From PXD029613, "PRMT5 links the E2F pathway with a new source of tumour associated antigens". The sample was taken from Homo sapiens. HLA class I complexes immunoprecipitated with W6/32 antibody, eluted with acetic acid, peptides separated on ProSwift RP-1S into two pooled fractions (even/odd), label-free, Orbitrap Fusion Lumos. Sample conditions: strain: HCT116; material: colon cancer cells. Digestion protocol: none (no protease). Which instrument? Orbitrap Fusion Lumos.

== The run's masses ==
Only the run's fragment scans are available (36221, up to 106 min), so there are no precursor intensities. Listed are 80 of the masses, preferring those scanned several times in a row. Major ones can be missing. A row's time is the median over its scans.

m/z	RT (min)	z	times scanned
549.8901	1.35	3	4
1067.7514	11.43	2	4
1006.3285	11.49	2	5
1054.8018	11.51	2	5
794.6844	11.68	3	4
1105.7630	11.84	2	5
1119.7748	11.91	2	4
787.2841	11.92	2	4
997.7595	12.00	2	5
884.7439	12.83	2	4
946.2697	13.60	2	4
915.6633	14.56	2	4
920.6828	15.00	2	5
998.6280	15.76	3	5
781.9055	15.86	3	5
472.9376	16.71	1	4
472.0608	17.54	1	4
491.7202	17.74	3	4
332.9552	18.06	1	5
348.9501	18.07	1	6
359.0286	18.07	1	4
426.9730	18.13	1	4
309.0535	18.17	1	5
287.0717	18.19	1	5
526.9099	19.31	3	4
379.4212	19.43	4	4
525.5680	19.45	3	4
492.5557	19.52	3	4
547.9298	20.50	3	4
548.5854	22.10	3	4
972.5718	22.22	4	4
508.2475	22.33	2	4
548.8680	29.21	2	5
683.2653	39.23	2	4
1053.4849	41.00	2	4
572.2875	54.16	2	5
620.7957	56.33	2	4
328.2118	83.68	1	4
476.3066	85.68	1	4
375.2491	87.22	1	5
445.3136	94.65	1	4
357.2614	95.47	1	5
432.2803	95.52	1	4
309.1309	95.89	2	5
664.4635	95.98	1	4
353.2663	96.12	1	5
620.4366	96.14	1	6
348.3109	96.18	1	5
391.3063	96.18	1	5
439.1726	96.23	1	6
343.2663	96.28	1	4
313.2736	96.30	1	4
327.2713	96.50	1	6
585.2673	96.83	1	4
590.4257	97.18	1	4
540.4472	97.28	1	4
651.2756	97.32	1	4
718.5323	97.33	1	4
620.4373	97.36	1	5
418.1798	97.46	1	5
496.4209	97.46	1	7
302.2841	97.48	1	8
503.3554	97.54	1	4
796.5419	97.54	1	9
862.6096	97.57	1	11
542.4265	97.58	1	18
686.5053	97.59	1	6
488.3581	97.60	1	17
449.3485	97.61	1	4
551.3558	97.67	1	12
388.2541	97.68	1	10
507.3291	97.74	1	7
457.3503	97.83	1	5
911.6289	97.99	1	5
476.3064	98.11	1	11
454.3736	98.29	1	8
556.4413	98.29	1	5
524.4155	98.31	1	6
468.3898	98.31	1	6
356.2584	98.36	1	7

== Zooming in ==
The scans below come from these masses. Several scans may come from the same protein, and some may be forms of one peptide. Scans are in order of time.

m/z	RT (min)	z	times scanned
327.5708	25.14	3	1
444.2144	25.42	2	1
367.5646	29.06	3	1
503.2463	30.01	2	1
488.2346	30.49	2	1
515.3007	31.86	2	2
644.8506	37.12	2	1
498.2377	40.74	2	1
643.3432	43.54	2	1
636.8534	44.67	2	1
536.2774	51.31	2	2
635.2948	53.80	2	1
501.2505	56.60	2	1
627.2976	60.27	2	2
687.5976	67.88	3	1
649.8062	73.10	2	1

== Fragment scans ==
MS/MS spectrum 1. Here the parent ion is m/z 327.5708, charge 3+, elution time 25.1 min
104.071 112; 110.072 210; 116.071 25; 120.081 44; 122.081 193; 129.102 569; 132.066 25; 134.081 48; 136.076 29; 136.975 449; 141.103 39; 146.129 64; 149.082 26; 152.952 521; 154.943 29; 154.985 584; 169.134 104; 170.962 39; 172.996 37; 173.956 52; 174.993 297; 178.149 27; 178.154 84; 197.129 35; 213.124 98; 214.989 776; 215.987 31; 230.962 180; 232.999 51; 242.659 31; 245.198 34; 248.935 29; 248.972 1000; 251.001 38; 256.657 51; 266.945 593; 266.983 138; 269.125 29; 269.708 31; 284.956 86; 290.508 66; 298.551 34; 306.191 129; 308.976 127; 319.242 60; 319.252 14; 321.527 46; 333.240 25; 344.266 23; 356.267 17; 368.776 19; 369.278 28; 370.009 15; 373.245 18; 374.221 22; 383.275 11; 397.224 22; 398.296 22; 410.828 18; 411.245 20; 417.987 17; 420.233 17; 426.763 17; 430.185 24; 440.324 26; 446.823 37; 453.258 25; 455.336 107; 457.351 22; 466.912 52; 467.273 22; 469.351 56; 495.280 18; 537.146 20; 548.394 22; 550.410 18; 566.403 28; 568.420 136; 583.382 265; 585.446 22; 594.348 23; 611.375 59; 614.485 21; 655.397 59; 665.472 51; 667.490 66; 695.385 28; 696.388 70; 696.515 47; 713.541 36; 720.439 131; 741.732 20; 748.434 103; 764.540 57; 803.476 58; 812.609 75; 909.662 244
Peptide candidates:
  APVKKLVVK-(amid) (firm, 99%)
Fragment matches:
146.129 y(1)
245.198 y(2)
344.266 y(3)
457.351 y(4)
585.446 y(5)
713.541 y(6)
812.609 y(7)
909.662 y(8)
455.336 y(8)²⁺
129.102 y(1)-NH3
440.324 y(4)-NH3
568.420 y(5)-NH3
696.515 y(6)-NH3
398.296 y(7)-NH3²⁺
446.823 y(8)-NH3²⁺
141.103 a(2)

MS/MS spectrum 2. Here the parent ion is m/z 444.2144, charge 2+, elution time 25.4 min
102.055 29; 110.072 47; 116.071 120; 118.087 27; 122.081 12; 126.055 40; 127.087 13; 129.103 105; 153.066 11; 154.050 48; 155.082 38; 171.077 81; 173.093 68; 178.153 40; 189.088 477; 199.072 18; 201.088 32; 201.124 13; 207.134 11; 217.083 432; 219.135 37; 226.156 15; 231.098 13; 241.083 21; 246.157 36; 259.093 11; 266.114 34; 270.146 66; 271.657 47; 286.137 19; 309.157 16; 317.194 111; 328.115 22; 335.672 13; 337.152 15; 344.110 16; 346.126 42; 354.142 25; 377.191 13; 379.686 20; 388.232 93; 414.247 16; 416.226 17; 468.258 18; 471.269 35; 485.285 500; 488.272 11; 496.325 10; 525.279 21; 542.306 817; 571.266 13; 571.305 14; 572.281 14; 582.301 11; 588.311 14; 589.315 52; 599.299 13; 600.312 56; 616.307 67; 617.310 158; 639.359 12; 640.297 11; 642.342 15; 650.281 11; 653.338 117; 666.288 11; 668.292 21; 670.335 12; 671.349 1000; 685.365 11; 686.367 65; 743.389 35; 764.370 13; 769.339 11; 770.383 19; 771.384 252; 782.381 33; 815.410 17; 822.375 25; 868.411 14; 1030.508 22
Peptide candidates:
  SEEGPAARA (firm, 99%)
Fragment matches:
246.157 y(2)
317.194 y(3)
388.232 y(4)
485.285 y(5)
542.306 y(6)
271.657 y(6)²⁺
671.349 y(7)
217.083 b(2)
346.126 b(3)
468.258 y(5)-NH3
525.279 y(6)-NH3
653.338 y(7)-H2O
782.381 y(8)-H2O
199.072 b(2)-H2O
328.115 b(3)-H2O
189.088 a(2)
127.087 int(GP-CO)
155.082 int(GP)
231.098 int(EE-CO)
241.083 int(EE-H2O)
259.093 int(EE)
102.055 imm. E
Apparently also in the isolation window: AEARSTPGP (2+, m/z 443.22): y(1) 116.071, y(2) 173.093, b(2) 201.088, y(3) 270.146, b(6) 616.307, y(7) 685.365, b(8) 770.383

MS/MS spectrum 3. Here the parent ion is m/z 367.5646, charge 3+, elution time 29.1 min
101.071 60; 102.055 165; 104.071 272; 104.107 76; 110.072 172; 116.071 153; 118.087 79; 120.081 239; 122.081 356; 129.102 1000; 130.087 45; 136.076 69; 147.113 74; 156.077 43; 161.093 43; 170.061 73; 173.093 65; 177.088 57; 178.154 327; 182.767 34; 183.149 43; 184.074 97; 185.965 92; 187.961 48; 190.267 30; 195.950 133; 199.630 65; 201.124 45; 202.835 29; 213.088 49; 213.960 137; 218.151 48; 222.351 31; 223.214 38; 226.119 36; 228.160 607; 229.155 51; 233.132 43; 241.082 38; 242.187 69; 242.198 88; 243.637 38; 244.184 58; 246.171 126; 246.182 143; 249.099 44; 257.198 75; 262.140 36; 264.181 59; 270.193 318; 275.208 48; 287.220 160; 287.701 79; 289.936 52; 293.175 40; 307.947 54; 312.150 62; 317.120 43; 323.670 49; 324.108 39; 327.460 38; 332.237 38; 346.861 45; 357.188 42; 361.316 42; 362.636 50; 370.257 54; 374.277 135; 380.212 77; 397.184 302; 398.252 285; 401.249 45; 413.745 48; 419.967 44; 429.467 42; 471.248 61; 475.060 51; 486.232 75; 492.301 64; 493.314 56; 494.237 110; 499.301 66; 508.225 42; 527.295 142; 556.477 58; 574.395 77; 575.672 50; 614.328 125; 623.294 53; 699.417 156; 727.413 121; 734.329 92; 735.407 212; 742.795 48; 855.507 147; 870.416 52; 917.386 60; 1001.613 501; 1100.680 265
Peptide candidates:
  RLQESLKKV (firm, 99%)
Fragment matches:
118.087 y(1)
246.182 y(2)
374.277 y(3)
244.184 y(4)²⁺
574.395 y(5)
287.701 y(5)²⁺
270.193 b(2)
398.252 b(3)
199.630 b(3)²⁺
527.295 b(4)
614.328 b(5)
727.413 b(6)
855.507 b(7)
492.301 b(8)²⁺
229.155 y(2)-NH3
242.198 a(2)
370.257 a(3)
499.301 a(4)
699.417 a(6)
1100.680 precursor
101.071 imm. Q
102.055 imm. E

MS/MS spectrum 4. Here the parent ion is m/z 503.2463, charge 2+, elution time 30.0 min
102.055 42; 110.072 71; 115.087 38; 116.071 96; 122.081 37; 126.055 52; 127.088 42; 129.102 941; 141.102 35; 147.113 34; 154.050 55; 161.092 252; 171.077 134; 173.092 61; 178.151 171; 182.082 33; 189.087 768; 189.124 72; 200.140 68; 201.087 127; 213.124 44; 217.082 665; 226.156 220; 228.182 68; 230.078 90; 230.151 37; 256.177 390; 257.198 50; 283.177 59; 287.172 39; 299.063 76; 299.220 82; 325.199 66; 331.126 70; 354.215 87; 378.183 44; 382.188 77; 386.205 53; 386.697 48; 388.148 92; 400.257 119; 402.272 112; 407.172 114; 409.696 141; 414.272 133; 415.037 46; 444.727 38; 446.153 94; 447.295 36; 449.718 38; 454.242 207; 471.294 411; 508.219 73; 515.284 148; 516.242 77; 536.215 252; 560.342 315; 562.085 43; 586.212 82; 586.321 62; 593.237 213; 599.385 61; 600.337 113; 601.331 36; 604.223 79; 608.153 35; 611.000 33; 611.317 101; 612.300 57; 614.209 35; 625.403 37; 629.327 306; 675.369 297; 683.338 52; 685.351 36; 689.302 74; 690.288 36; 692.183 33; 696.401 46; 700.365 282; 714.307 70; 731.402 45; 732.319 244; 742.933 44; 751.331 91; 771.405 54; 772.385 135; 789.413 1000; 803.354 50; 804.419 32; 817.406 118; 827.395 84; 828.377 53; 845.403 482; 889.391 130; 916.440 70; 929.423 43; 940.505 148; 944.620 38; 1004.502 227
Peptide candidates:
  SENDGTKIAA (firm, 99%)
Fragment matches:
161.092 y(2)
402.272 y(4)
560.342 y(6)
675.369 y(7)
789.413 y(8)
217.082 b(2)
331.126 b(3)
446.153 b(4)
604.223 b(6)
732.319 b(7)
845.403 b(8)
916.440 b(9)
771.405 y(8)-H2O
772.385 y(8)-NH3
386.205 y(8)-H2O²⁺
386.697 y(8)-NH3²⁺
586.212 b(6)-H2O
714.307 b(7)-H2O
827.395 b(8)-H2O
828.377 b(8)-NH3
449.718 b(9)-H2O²⁺
189.087 a(2)
817.406 a(8)
287.172 int(GTK)
388.148 int(NDGT)
400.257 int(GTKI)
414.272 int(TKIA)
102.055 imm. E

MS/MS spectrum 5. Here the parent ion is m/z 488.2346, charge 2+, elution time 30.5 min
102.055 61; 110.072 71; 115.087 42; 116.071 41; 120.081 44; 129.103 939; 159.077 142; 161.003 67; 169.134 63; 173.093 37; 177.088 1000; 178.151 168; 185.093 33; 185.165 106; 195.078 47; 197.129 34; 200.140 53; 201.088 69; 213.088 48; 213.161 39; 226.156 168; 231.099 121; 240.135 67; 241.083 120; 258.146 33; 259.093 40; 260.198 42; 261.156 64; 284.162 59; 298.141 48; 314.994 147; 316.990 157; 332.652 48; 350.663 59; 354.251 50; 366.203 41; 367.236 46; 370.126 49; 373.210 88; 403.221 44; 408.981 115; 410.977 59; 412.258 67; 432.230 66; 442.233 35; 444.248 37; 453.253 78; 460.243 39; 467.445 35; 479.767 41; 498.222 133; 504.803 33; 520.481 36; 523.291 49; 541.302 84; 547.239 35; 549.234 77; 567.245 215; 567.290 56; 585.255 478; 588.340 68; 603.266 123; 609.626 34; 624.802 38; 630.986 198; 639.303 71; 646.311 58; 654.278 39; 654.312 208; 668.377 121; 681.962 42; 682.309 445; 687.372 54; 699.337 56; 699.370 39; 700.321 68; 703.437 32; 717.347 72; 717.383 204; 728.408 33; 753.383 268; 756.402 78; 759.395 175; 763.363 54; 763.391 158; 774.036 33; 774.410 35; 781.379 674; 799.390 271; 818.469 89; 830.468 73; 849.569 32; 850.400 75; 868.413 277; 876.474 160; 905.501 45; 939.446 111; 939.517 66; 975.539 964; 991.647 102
Peptide candidates:
  EEEKSPVSA (firm, 99%)
Fragment matches:
177.088 y(2)
373.210 y(4)
460.243 y(5)
588.340 y(6)
717.383 y(7)
259.093 b(2)
603.266 b(5)
700.321 b(6)
350.663 b(6)²⁺
799.390 b(7)
159.077 y(2)-H2O
258.146 y(3)-H2O
442.233 y(5)-H2O
699.370 y(7)-H2O
241.083 b(2)-H2O
370.126 b(3)-H2O
498.222 b(4)-H2O
585.255 b(5)-H2O
682.309 b(6)-H2O
781.379 b(7)-H2O
868.413 b(8)-H2O
102.055 a(1)
231.099 a(2)
284.162 int(SPV)
412.258 int(KSPV)

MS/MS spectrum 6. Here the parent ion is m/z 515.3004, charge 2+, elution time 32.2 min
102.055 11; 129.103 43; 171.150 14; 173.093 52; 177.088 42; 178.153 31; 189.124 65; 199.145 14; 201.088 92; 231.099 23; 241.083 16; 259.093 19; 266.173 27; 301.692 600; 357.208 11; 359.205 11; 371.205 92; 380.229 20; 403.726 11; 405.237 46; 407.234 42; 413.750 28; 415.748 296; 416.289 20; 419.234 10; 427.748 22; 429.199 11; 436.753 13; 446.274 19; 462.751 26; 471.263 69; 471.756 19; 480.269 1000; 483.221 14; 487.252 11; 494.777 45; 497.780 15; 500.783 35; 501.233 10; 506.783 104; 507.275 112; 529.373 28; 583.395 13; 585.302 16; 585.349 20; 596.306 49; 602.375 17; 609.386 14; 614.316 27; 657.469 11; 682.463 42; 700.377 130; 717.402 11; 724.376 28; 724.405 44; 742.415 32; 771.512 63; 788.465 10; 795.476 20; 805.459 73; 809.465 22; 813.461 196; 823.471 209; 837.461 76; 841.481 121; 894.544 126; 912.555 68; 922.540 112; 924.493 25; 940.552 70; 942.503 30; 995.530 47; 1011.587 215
Peptide candidates:
  EENKIKVVA (firm, 99%)
Fragment matches:
189.124 y(2)
416.289 y(4)
529.373 y(5)
657.469 y(6)
771.512 y(7)
259.093 b(2)
501.233 b(4)
614.316 b(5)
742.415 b(6)
841.481 b(7)
940.552 b(8)
241.083 b(2)-H2O
483.221 b(4)-H2O
596.306 b(5)-H2O
724.405 b(6)-H2O
823.471 b(7)-H2O
922.540 b(8)-H2O
102.055 a(1)
231.099 a(2)
912.555 a(8)
Apparently also in the isolation window: AEIDRRISA (2+, m/z 515.79): y(2) 177.088, b(2) 201.088, b(4) 429.199, y(4) 446.274, b(5) 585.302, y(5) 602.375, y(6) 717.402

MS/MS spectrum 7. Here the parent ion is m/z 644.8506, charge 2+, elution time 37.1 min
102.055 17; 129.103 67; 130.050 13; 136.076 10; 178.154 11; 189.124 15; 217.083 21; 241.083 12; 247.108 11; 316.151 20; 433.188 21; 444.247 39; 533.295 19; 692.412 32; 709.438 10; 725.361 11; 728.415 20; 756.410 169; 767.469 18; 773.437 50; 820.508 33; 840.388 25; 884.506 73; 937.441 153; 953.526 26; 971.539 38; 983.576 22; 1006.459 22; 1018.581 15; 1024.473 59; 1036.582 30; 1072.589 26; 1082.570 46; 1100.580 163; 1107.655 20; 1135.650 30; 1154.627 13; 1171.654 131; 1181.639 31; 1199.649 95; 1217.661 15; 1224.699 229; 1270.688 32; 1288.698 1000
Peptide candidates:
  REM(ox)PLLKSEVA (firm, 99%)
Fragment matches:
189.124 y(2)
533.295 y(5)
433.188 b(3)
756.410 b(6)
884.506 b(7)
971.539 b(8)
1100.580 b(9)
1199.649 b(10)
692.412 b(6)-CH4SO
820.508 b(7)-CH4SO
953.526 b(8)-H2O
1036.582 b(9)-CH4SO
1082.570 b(9)-H2O
1135.650 b(10)-CH4SO
1181.639 b(10)-H2O
728.415 a(6)
1072.589 a(9)
1171.654 a(10)
1288.698 precursor
316.151 int(SEV)
444.247 int(KSEV)
102.055 imm. E

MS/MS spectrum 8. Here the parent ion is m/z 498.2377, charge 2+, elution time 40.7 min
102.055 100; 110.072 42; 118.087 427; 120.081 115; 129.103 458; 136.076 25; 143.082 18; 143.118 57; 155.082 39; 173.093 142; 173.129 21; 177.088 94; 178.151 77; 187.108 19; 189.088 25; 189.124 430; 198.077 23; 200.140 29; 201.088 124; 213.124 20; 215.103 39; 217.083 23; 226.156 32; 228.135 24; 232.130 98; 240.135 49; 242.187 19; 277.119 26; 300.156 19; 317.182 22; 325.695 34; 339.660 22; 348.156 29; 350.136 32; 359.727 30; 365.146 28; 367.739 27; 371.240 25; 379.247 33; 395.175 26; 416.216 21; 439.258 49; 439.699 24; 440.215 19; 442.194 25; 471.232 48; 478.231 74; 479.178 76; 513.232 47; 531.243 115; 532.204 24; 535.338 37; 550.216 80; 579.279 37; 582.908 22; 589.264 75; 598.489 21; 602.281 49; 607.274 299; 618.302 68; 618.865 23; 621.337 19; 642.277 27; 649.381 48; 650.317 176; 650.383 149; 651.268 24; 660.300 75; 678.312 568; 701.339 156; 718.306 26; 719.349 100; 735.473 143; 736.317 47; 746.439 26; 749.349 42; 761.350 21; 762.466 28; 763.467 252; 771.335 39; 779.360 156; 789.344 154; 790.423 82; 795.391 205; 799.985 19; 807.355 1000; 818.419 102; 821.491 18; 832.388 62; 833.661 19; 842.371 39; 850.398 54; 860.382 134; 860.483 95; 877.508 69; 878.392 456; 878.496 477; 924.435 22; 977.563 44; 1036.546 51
Peptide candidates:
  AEKSDFEAV (firm, 99%)
Fragment matches:
118.087 y(1)
189.124 y(2)
795.391 y(7)
924.435 y(8)
201.088 b(2)
416.216 b(4)
531.243 b(5)
678.312 b(6)
339.660 b(6)²⁺
807.355 b(7)
878.392 b(8)
439.699 b(8)²⁺
300.156 y(3)-H2O
513.232 b(5)-H2O
660.300 b(6)-H2O
789.344 b(7)-H2O
395.175 b(7)-H2O²⁺
860.382 b(8)-H2O
173.093 a(2)
650.317 a(6)
779.360 a(7)
850.398 a(8)
277.119 int(FE)
348.156 int(FEA)
350.136 int(SDF)
478.231 int(KSDF)
479.178 int(SDFE)
102.055 imm. E
120.081 imm. F

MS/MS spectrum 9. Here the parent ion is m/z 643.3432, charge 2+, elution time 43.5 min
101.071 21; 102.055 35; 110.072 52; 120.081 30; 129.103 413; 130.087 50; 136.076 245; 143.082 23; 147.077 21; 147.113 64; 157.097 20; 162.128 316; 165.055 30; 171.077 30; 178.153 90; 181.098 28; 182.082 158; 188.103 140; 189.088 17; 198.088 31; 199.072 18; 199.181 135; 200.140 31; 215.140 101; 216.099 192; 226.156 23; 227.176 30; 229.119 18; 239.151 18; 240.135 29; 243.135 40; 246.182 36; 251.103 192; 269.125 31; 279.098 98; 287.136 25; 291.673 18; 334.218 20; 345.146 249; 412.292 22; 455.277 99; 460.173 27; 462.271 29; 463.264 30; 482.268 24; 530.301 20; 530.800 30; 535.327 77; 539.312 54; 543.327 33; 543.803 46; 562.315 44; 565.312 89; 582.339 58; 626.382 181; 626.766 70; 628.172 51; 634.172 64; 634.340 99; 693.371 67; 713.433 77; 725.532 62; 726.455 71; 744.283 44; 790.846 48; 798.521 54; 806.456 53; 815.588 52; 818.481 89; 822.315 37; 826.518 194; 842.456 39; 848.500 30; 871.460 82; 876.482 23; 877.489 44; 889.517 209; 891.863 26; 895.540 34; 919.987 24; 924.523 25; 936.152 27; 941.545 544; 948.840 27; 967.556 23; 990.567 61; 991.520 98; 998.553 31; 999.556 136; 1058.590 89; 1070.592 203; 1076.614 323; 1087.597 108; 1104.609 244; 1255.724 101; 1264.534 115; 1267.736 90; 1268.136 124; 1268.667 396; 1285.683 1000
Peptide candidates:
  NTAKKGLIDYY (firm, 99%)
Fragment matches:
182.082 y(1)
345.146 y(2)
460.173 y(3)
871.460 y(7)
999.556 y(8)
1070.592 y(9)
216.099 b(2)
287.136 b(3)
543.327 b(5)
713.433 b(7)
826.518 b(8)
941.545 b(9)
1104.609 b(10)
198.088 b(2)-H2O
199.072 b(2)-NH3
269.125 b(3)-H2O
582.339 b(6)-H2O
291.673 b(6)-H2O²⁺
924.523 b(9)-NH3
462.271 b(9)-H2O²⁺
543.803 b(10)-H2O²⁺
188.103 a(2)
798.521 a(8)
1076.614 a(10)
634.340 precursor-H2O²⁺
1285.683 precursor
412.292 int(KGLI)
136.076 imm. Y

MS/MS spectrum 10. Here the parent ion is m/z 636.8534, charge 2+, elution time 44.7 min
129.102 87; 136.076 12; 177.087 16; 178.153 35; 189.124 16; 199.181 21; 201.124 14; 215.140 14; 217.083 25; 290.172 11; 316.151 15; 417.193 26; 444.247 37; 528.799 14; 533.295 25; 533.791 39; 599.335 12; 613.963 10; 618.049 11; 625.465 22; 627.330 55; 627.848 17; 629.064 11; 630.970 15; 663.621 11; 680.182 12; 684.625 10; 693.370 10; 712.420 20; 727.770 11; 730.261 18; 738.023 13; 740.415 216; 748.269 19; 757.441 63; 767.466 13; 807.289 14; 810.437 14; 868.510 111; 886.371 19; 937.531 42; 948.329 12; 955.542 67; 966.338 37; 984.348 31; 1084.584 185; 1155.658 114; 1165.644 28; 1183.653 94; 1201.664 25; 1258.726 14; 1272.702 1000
Relative to scan 7, the neutral mass is about 15.99 Da lighter. Shared peaks include scan 7's y(2) and y(5). Moved by the same mass: scan 7's b(3) to 417.193, b(6) to 740.415, b(7) to 868.510, b(8) to 955.542, b(9) to 1084.584.
Peptide candidates:
  REMPLLKSEVA (firm, 99%)
Fragment matches:
189.124 y(2)
533.295 y(5)
417.193 b(3)
627.330 b(5)
740.415 b(6)
868.510 b(7)
955.542 b(8)
1084.584 b(9)
1183.653 b(10)
937.531 b(8)-H2O
533.791 b(9)-H2O²⁺
1165.644 b(10)-H2O
599.335 a(5)
712.420 a(6)
1155.658 a(10)
627.848 precursor-H2O²⁺
1272.702 precursor
316.151 int(SEV)
444.247 int(KSEV)

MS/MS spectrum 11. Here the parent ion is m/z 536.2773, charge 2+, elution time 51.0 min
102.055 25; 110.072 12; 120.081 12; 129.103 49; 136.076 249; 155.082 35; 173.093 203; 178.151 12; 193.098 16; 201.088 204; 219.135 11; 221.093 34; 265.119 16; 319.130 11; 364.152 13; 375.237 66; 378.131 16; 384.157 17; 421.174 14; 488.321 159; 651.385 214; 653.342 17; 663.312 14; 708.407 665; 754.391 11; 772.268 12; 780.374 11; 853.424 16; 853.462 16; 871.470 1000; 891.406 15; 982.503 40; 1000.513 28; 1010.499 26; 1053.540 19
Peptide candidates:
  AEYGYIRTV (firm, 99%)
Fragment matches:
219.135 y(2)
375.237 y(3)
488.321 y(4)
651.385 y(5)
708.407 y(6)
871.470 y(7)
1000.513 y(8)
201.088 b(2)
364.152 b(3)
421.174 b(4)
853.424 b(7)
853.462 y(7)-H2O
982.503 y(8)-H2O
173.093 a(2)
193.098 int(YG-CO)
221.093 int(YG)
384.157 int(YGY)
102.055 imm. E
136.076 imm. Y

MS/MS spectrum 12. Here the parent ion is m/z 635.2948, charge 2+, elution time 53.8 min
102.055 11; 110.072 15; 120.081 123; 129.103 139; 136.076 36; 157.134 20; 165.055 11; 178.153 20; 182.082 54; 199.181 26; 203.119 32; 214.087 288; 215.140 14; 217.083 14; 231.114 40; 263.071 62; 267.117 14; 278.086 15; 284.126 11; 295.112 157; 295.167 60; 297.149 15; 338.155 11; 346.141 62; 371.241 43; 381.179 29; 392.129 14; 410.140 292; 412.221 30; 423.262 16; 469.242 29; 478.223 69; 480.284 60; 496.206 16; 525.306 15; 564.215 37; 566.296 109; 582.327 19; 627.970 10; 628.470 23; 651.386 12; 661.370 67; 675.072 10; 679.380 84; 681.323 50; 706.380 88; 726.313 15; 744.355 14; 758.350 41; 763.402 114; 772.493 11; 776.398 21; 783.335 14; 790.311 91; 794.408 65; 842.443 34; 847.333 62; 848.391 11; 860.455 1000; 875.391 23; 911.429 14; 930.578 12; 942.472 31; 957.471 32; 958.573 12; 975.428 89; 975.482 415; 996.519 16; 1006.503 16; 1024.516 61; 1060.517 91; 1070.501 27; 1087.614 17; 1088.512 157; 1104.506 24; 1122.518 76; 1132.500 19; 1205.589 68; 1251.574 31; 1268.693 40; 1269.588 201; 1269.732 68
Peptide candidates:
  FM(ox)DPGPEGKLY (firm, 99%)
Fragment matches:
182.082 y(1)
295.167 y(2)
423.262 y(3)
480.284 y(4)
706.380 y(6)
763.402 y(7)
860.455 y(8)
975.482 y(9)
1122.518 y(10)
295.112 b(2)
410.140 b(3)
564.215 b(5)
790.311 b(7)
847.333 b(8)
975.428 b(9)
1088.512 b(10)
842.443 y(8)-H2O
957.471 y(9)-H2O
1104.506 y(10)-H2O
231.114 b(2)-CH4SO
346.141 b(3)-CH4SO
392.129 b(3)-H2O
726.313 b(7)-CH4SO
783.335 b(8)-CH4SO
911.429 b(9)-CH4SO
1024.516 b(10)-CH4SO
1070.501 b(10)-H2O
267.117 a(2)
1060.517 a(10)
1269.588 precursor
263.071 int(M(ox)D)
284.126 int(GPE)
381.179 int(PGPE)
412.221 int(PEGK)
525.306 int(PEGKL)
566.296 int(PGPEGK)
102.055 imm. E
120.081 imm. F
136.076 imm. Y

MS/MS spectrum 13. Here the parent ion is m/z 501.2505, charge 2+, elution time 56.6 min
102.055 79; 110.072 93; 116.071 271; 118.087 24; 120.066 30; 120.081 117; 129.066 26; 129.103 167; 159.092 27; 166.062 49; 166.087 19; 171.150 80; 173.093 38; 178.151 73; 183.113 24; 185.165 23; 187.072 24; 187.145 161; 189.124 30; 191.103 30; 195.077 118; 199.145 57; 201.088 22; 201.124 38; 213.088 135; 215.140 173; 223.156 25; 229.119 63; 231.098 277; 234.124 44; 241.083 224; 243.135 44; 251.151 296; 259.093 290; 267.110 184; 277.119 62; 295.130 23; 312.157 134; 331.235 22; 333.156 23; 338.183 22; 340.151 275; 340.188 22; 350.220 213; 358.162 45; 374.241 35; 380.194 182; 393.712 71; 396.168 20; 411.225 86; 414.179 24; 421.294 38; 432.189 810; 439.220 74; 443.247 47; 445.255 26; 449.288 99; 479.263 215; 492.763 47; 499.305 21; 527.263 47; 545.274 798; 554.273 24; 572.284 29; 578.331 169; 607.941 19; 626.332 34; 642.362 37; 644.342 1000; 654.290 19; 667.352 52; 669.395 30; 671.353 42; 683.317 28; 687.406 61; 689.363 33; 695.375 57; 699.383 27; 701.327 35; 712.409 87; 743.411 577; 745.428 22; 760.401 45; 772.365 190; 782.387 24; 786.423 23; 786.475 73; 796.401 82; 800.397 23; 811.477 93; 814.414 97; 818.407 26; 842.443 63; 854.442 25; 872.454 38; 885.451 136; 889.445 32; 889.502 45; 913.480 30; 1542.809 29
Peptide candidates:
  EEVVIHEF (firm, 99%)
Fragment matches:
166.087 y(1)
295.130 y(2)
432.189 y(3)
545.274 y(4)
644.342 y(5)
743.411 y(6)
872.454 y(7)
259.093 b(2)
358.162 b(3)
277.119 y(2)-H2O
414.179 y(3)-H2O
527.263 y(4)-H2O
626.332 y(5)-H2O
854.442 y(7)-H2O
241.083 b(2)-H2O
340.151 b(3)-H2O
439.220 b(4)-H2O
689.363 b(6)-H2O
818.407 b(7)-H2O
102.055 a(1)
231.098 a(2)
171.150 int(VV-CO)
199.145 int(VV)
201.124 int(EV-CO)
223.156 int(IH-CO)
229.119 int(EV)
251.151 int(IH)
267.110 int(HE)
350.220 int(VIH)
380.194 int(IHE)
449.288 int(VVIH)
479.263 int(VIHE)
110.072 imm. H
120.081 imm. F

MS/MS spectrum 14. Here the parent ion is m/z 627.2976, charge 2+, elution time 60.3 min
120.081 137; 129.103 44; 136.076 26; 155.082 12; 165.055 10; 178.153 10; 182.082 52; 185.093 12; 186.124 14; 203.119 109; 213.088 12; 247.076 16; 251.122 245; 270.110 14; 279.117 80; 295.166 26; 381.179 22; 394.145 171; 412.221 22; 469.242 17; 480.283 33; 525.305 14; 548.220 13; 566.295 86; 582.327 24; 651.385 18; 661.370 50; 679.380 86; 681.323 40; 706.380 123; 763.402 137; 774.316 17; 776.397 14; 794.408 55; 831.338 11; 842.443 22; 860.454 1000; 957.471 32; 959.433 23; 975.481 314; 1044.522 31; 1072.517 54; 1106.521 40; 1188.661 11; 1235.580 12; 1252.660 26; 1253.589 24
Against scan 12, the neutral mass is about 15.99 Da lighter. Shared peaks include scan 12's y(1), y(2), y(4), y(6), y(7), y(8) and y(9). Shifted by that mass: scan 12's b(2) to 279.117, b(3) to 394.145, b(5) to 548.220, b(7) to 774.316, b(8) to 831.338.
Peptide candidates:
  FMDPGPEGKLY (firm, 99%)
Fragment matches:
182.082 y(1)
295.166 y(2)
480.283 y(4)
706.380 y(6)
763.402 y(7)
860.454 y(8)
975.481 y(9)
1106.521 y(10)
279.117 b(2)
394.145 b(3)
548.220 b(5)
774.316 b(7)
831.338 b(8)
959.433 b(9)
1072.517 b(10)
842.443 y(8)-H2O
957.471 y(9)-H2O
251.122 a(2)
1044.522 a(10)
1253.589 precursor
155.082 int(PG)
185.093 int(DP-CO)
186.124 int(GK)
213.088 int(DP)
247.076 int(MD)
270.110 int(DPG)
381.179 int(PGPE)
412.221 int(PEGK)
525.305 int(PEGKL)
566.295 int(PGPEGK)
120.081 imm. F
136.076 imm. Y

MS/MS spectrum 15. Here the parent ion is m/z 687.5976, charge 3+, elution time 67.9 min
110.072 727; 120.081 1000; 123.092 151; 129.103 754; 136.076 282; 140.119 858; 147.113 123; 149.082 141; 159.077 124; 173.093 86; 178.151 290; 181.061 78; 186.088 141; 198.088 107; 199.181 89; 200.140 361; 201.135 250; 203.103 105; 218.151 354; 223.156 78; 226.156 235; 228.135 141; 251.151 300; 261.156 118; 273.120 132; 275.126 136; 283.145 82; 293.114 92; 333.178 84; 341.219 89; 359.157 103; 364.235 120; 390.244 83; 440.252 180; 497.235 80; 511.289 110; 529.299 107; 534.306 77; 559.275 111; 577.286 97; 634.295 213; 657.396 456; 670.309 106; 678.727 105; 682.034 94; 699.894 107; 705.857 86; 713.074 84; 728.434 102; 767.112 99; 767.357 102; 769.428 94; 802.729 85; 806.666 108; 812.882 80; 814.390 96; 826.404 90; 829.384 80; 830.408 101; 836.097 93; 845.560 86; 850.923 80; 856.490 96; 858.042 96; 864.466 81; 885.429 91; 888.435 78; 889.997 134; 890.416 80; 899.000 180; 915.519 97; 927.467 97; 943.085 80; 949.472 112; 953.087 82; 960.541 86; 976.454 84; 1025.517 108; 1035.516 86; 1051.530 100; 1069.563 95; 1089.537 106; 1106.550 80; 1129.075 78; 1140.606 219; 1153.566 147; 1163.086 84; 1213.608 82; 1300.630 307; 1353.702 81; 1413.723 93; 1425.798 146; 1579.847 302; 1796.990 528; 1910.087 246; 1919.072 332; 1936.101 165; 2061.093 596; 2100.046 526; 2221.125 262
Peptide candidates: no confident match

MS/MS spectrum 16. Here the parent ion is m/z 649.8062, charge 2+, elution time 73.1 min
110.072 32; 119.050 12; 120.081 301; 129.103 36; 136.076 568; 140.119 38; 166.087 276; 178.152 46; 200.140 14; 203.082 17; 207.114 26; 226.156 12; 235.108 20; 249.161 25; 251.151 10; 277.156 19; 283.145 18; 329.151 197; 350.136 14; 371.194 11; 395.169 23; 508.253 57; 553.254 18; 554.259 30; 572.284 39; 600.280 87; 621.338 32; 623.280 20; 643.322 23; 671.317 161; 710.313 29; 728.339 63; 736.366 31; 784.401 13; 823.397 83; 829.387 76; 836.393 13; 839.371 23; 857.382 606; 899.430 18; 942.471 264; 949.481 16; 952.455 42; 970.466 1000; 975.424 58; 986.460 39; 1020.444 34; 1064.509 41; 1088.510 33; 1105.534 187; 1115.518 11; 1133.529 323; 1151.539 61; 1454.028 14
Peptide candidates:
  FSDIHAGELYF (firm, 99%)
Fragment matches:
166.087 y(1)
329.151 y(2)
836.393 y(7)
949.481 y(8)
1064.509 y(9)
1151.539 y(10)
235.108 b(2)
350.136 b(3)
600.280 b(5)
671.317 b(6)
728.339 b(7)
857.382 b(8)
970.466 b(9)
1133.529 b(10)
839.371 b(8)-H2O
952.455 b(9)-H2O
1115.518 b(10)-H2O
207.114 a(2)
572.284 a(5)
643.322 a(6)
829.387 a(8)
942.471 a(9)
1105.534 a(10)
249.161 int(LY-CO)
251.151 int(IH)
277.156 int(LY)
371.194 int(AGEL)
395.169 int(HAGE)
110.072 imm. H
120.081 imm. F
136.076 imm. Y

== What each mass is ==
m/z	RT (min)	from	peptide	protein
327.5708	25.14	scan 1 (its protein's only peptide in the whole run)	APVKKLVVK-(amid)	RPL22 (rests on one peptide)
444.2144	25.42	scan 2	SEEGPAARA	SCRIB
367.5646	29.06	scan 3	RLQESLKKV	PDXDC1
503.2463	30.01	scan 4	SENDGTKIAA	ARMC3
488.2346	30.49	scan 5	EEEKSPVSA	KLF10
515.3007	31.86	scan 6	EENKIKVVA	API5
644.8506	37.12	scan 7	REM(ox)PLLKSEVA	EXOSC10
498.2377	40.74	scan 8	AEKSDFEAV	KLF10
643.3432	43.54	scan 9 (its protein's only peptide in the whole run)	NTAKKGLIDYY	POLI (rests on one peptide)
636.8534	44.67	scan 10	REMPLLKSEVA	EXOSC10
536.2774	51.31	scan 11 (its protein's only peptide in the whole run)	AEYGYIRTV	PKP2 (rests on one peptide)
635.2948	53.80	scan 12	FM(ox)DPGPEGKLY	PHKA1
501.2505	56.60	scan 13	EEVVIHEF	ARMC3
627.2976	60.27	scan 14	FMDPGPEGKLY	PHKA1
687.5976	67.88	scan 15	unassigned	-
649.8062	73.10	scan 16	FSDIHAGELYF	IDS

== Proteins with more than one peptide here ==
- Scans 4 and 13: 2 peptides of Armadillo repeat-containing protein 3 (ARMC3, Q5W041). These scans cover residues 121-128 and 327-336 of its 872 residues.
- Scans 5 and 8: 2 peptides of Krueppel-like factor 10 (KLF10, Q13118). These scans cover residues 34-42 and 136-144 of its 480 residues.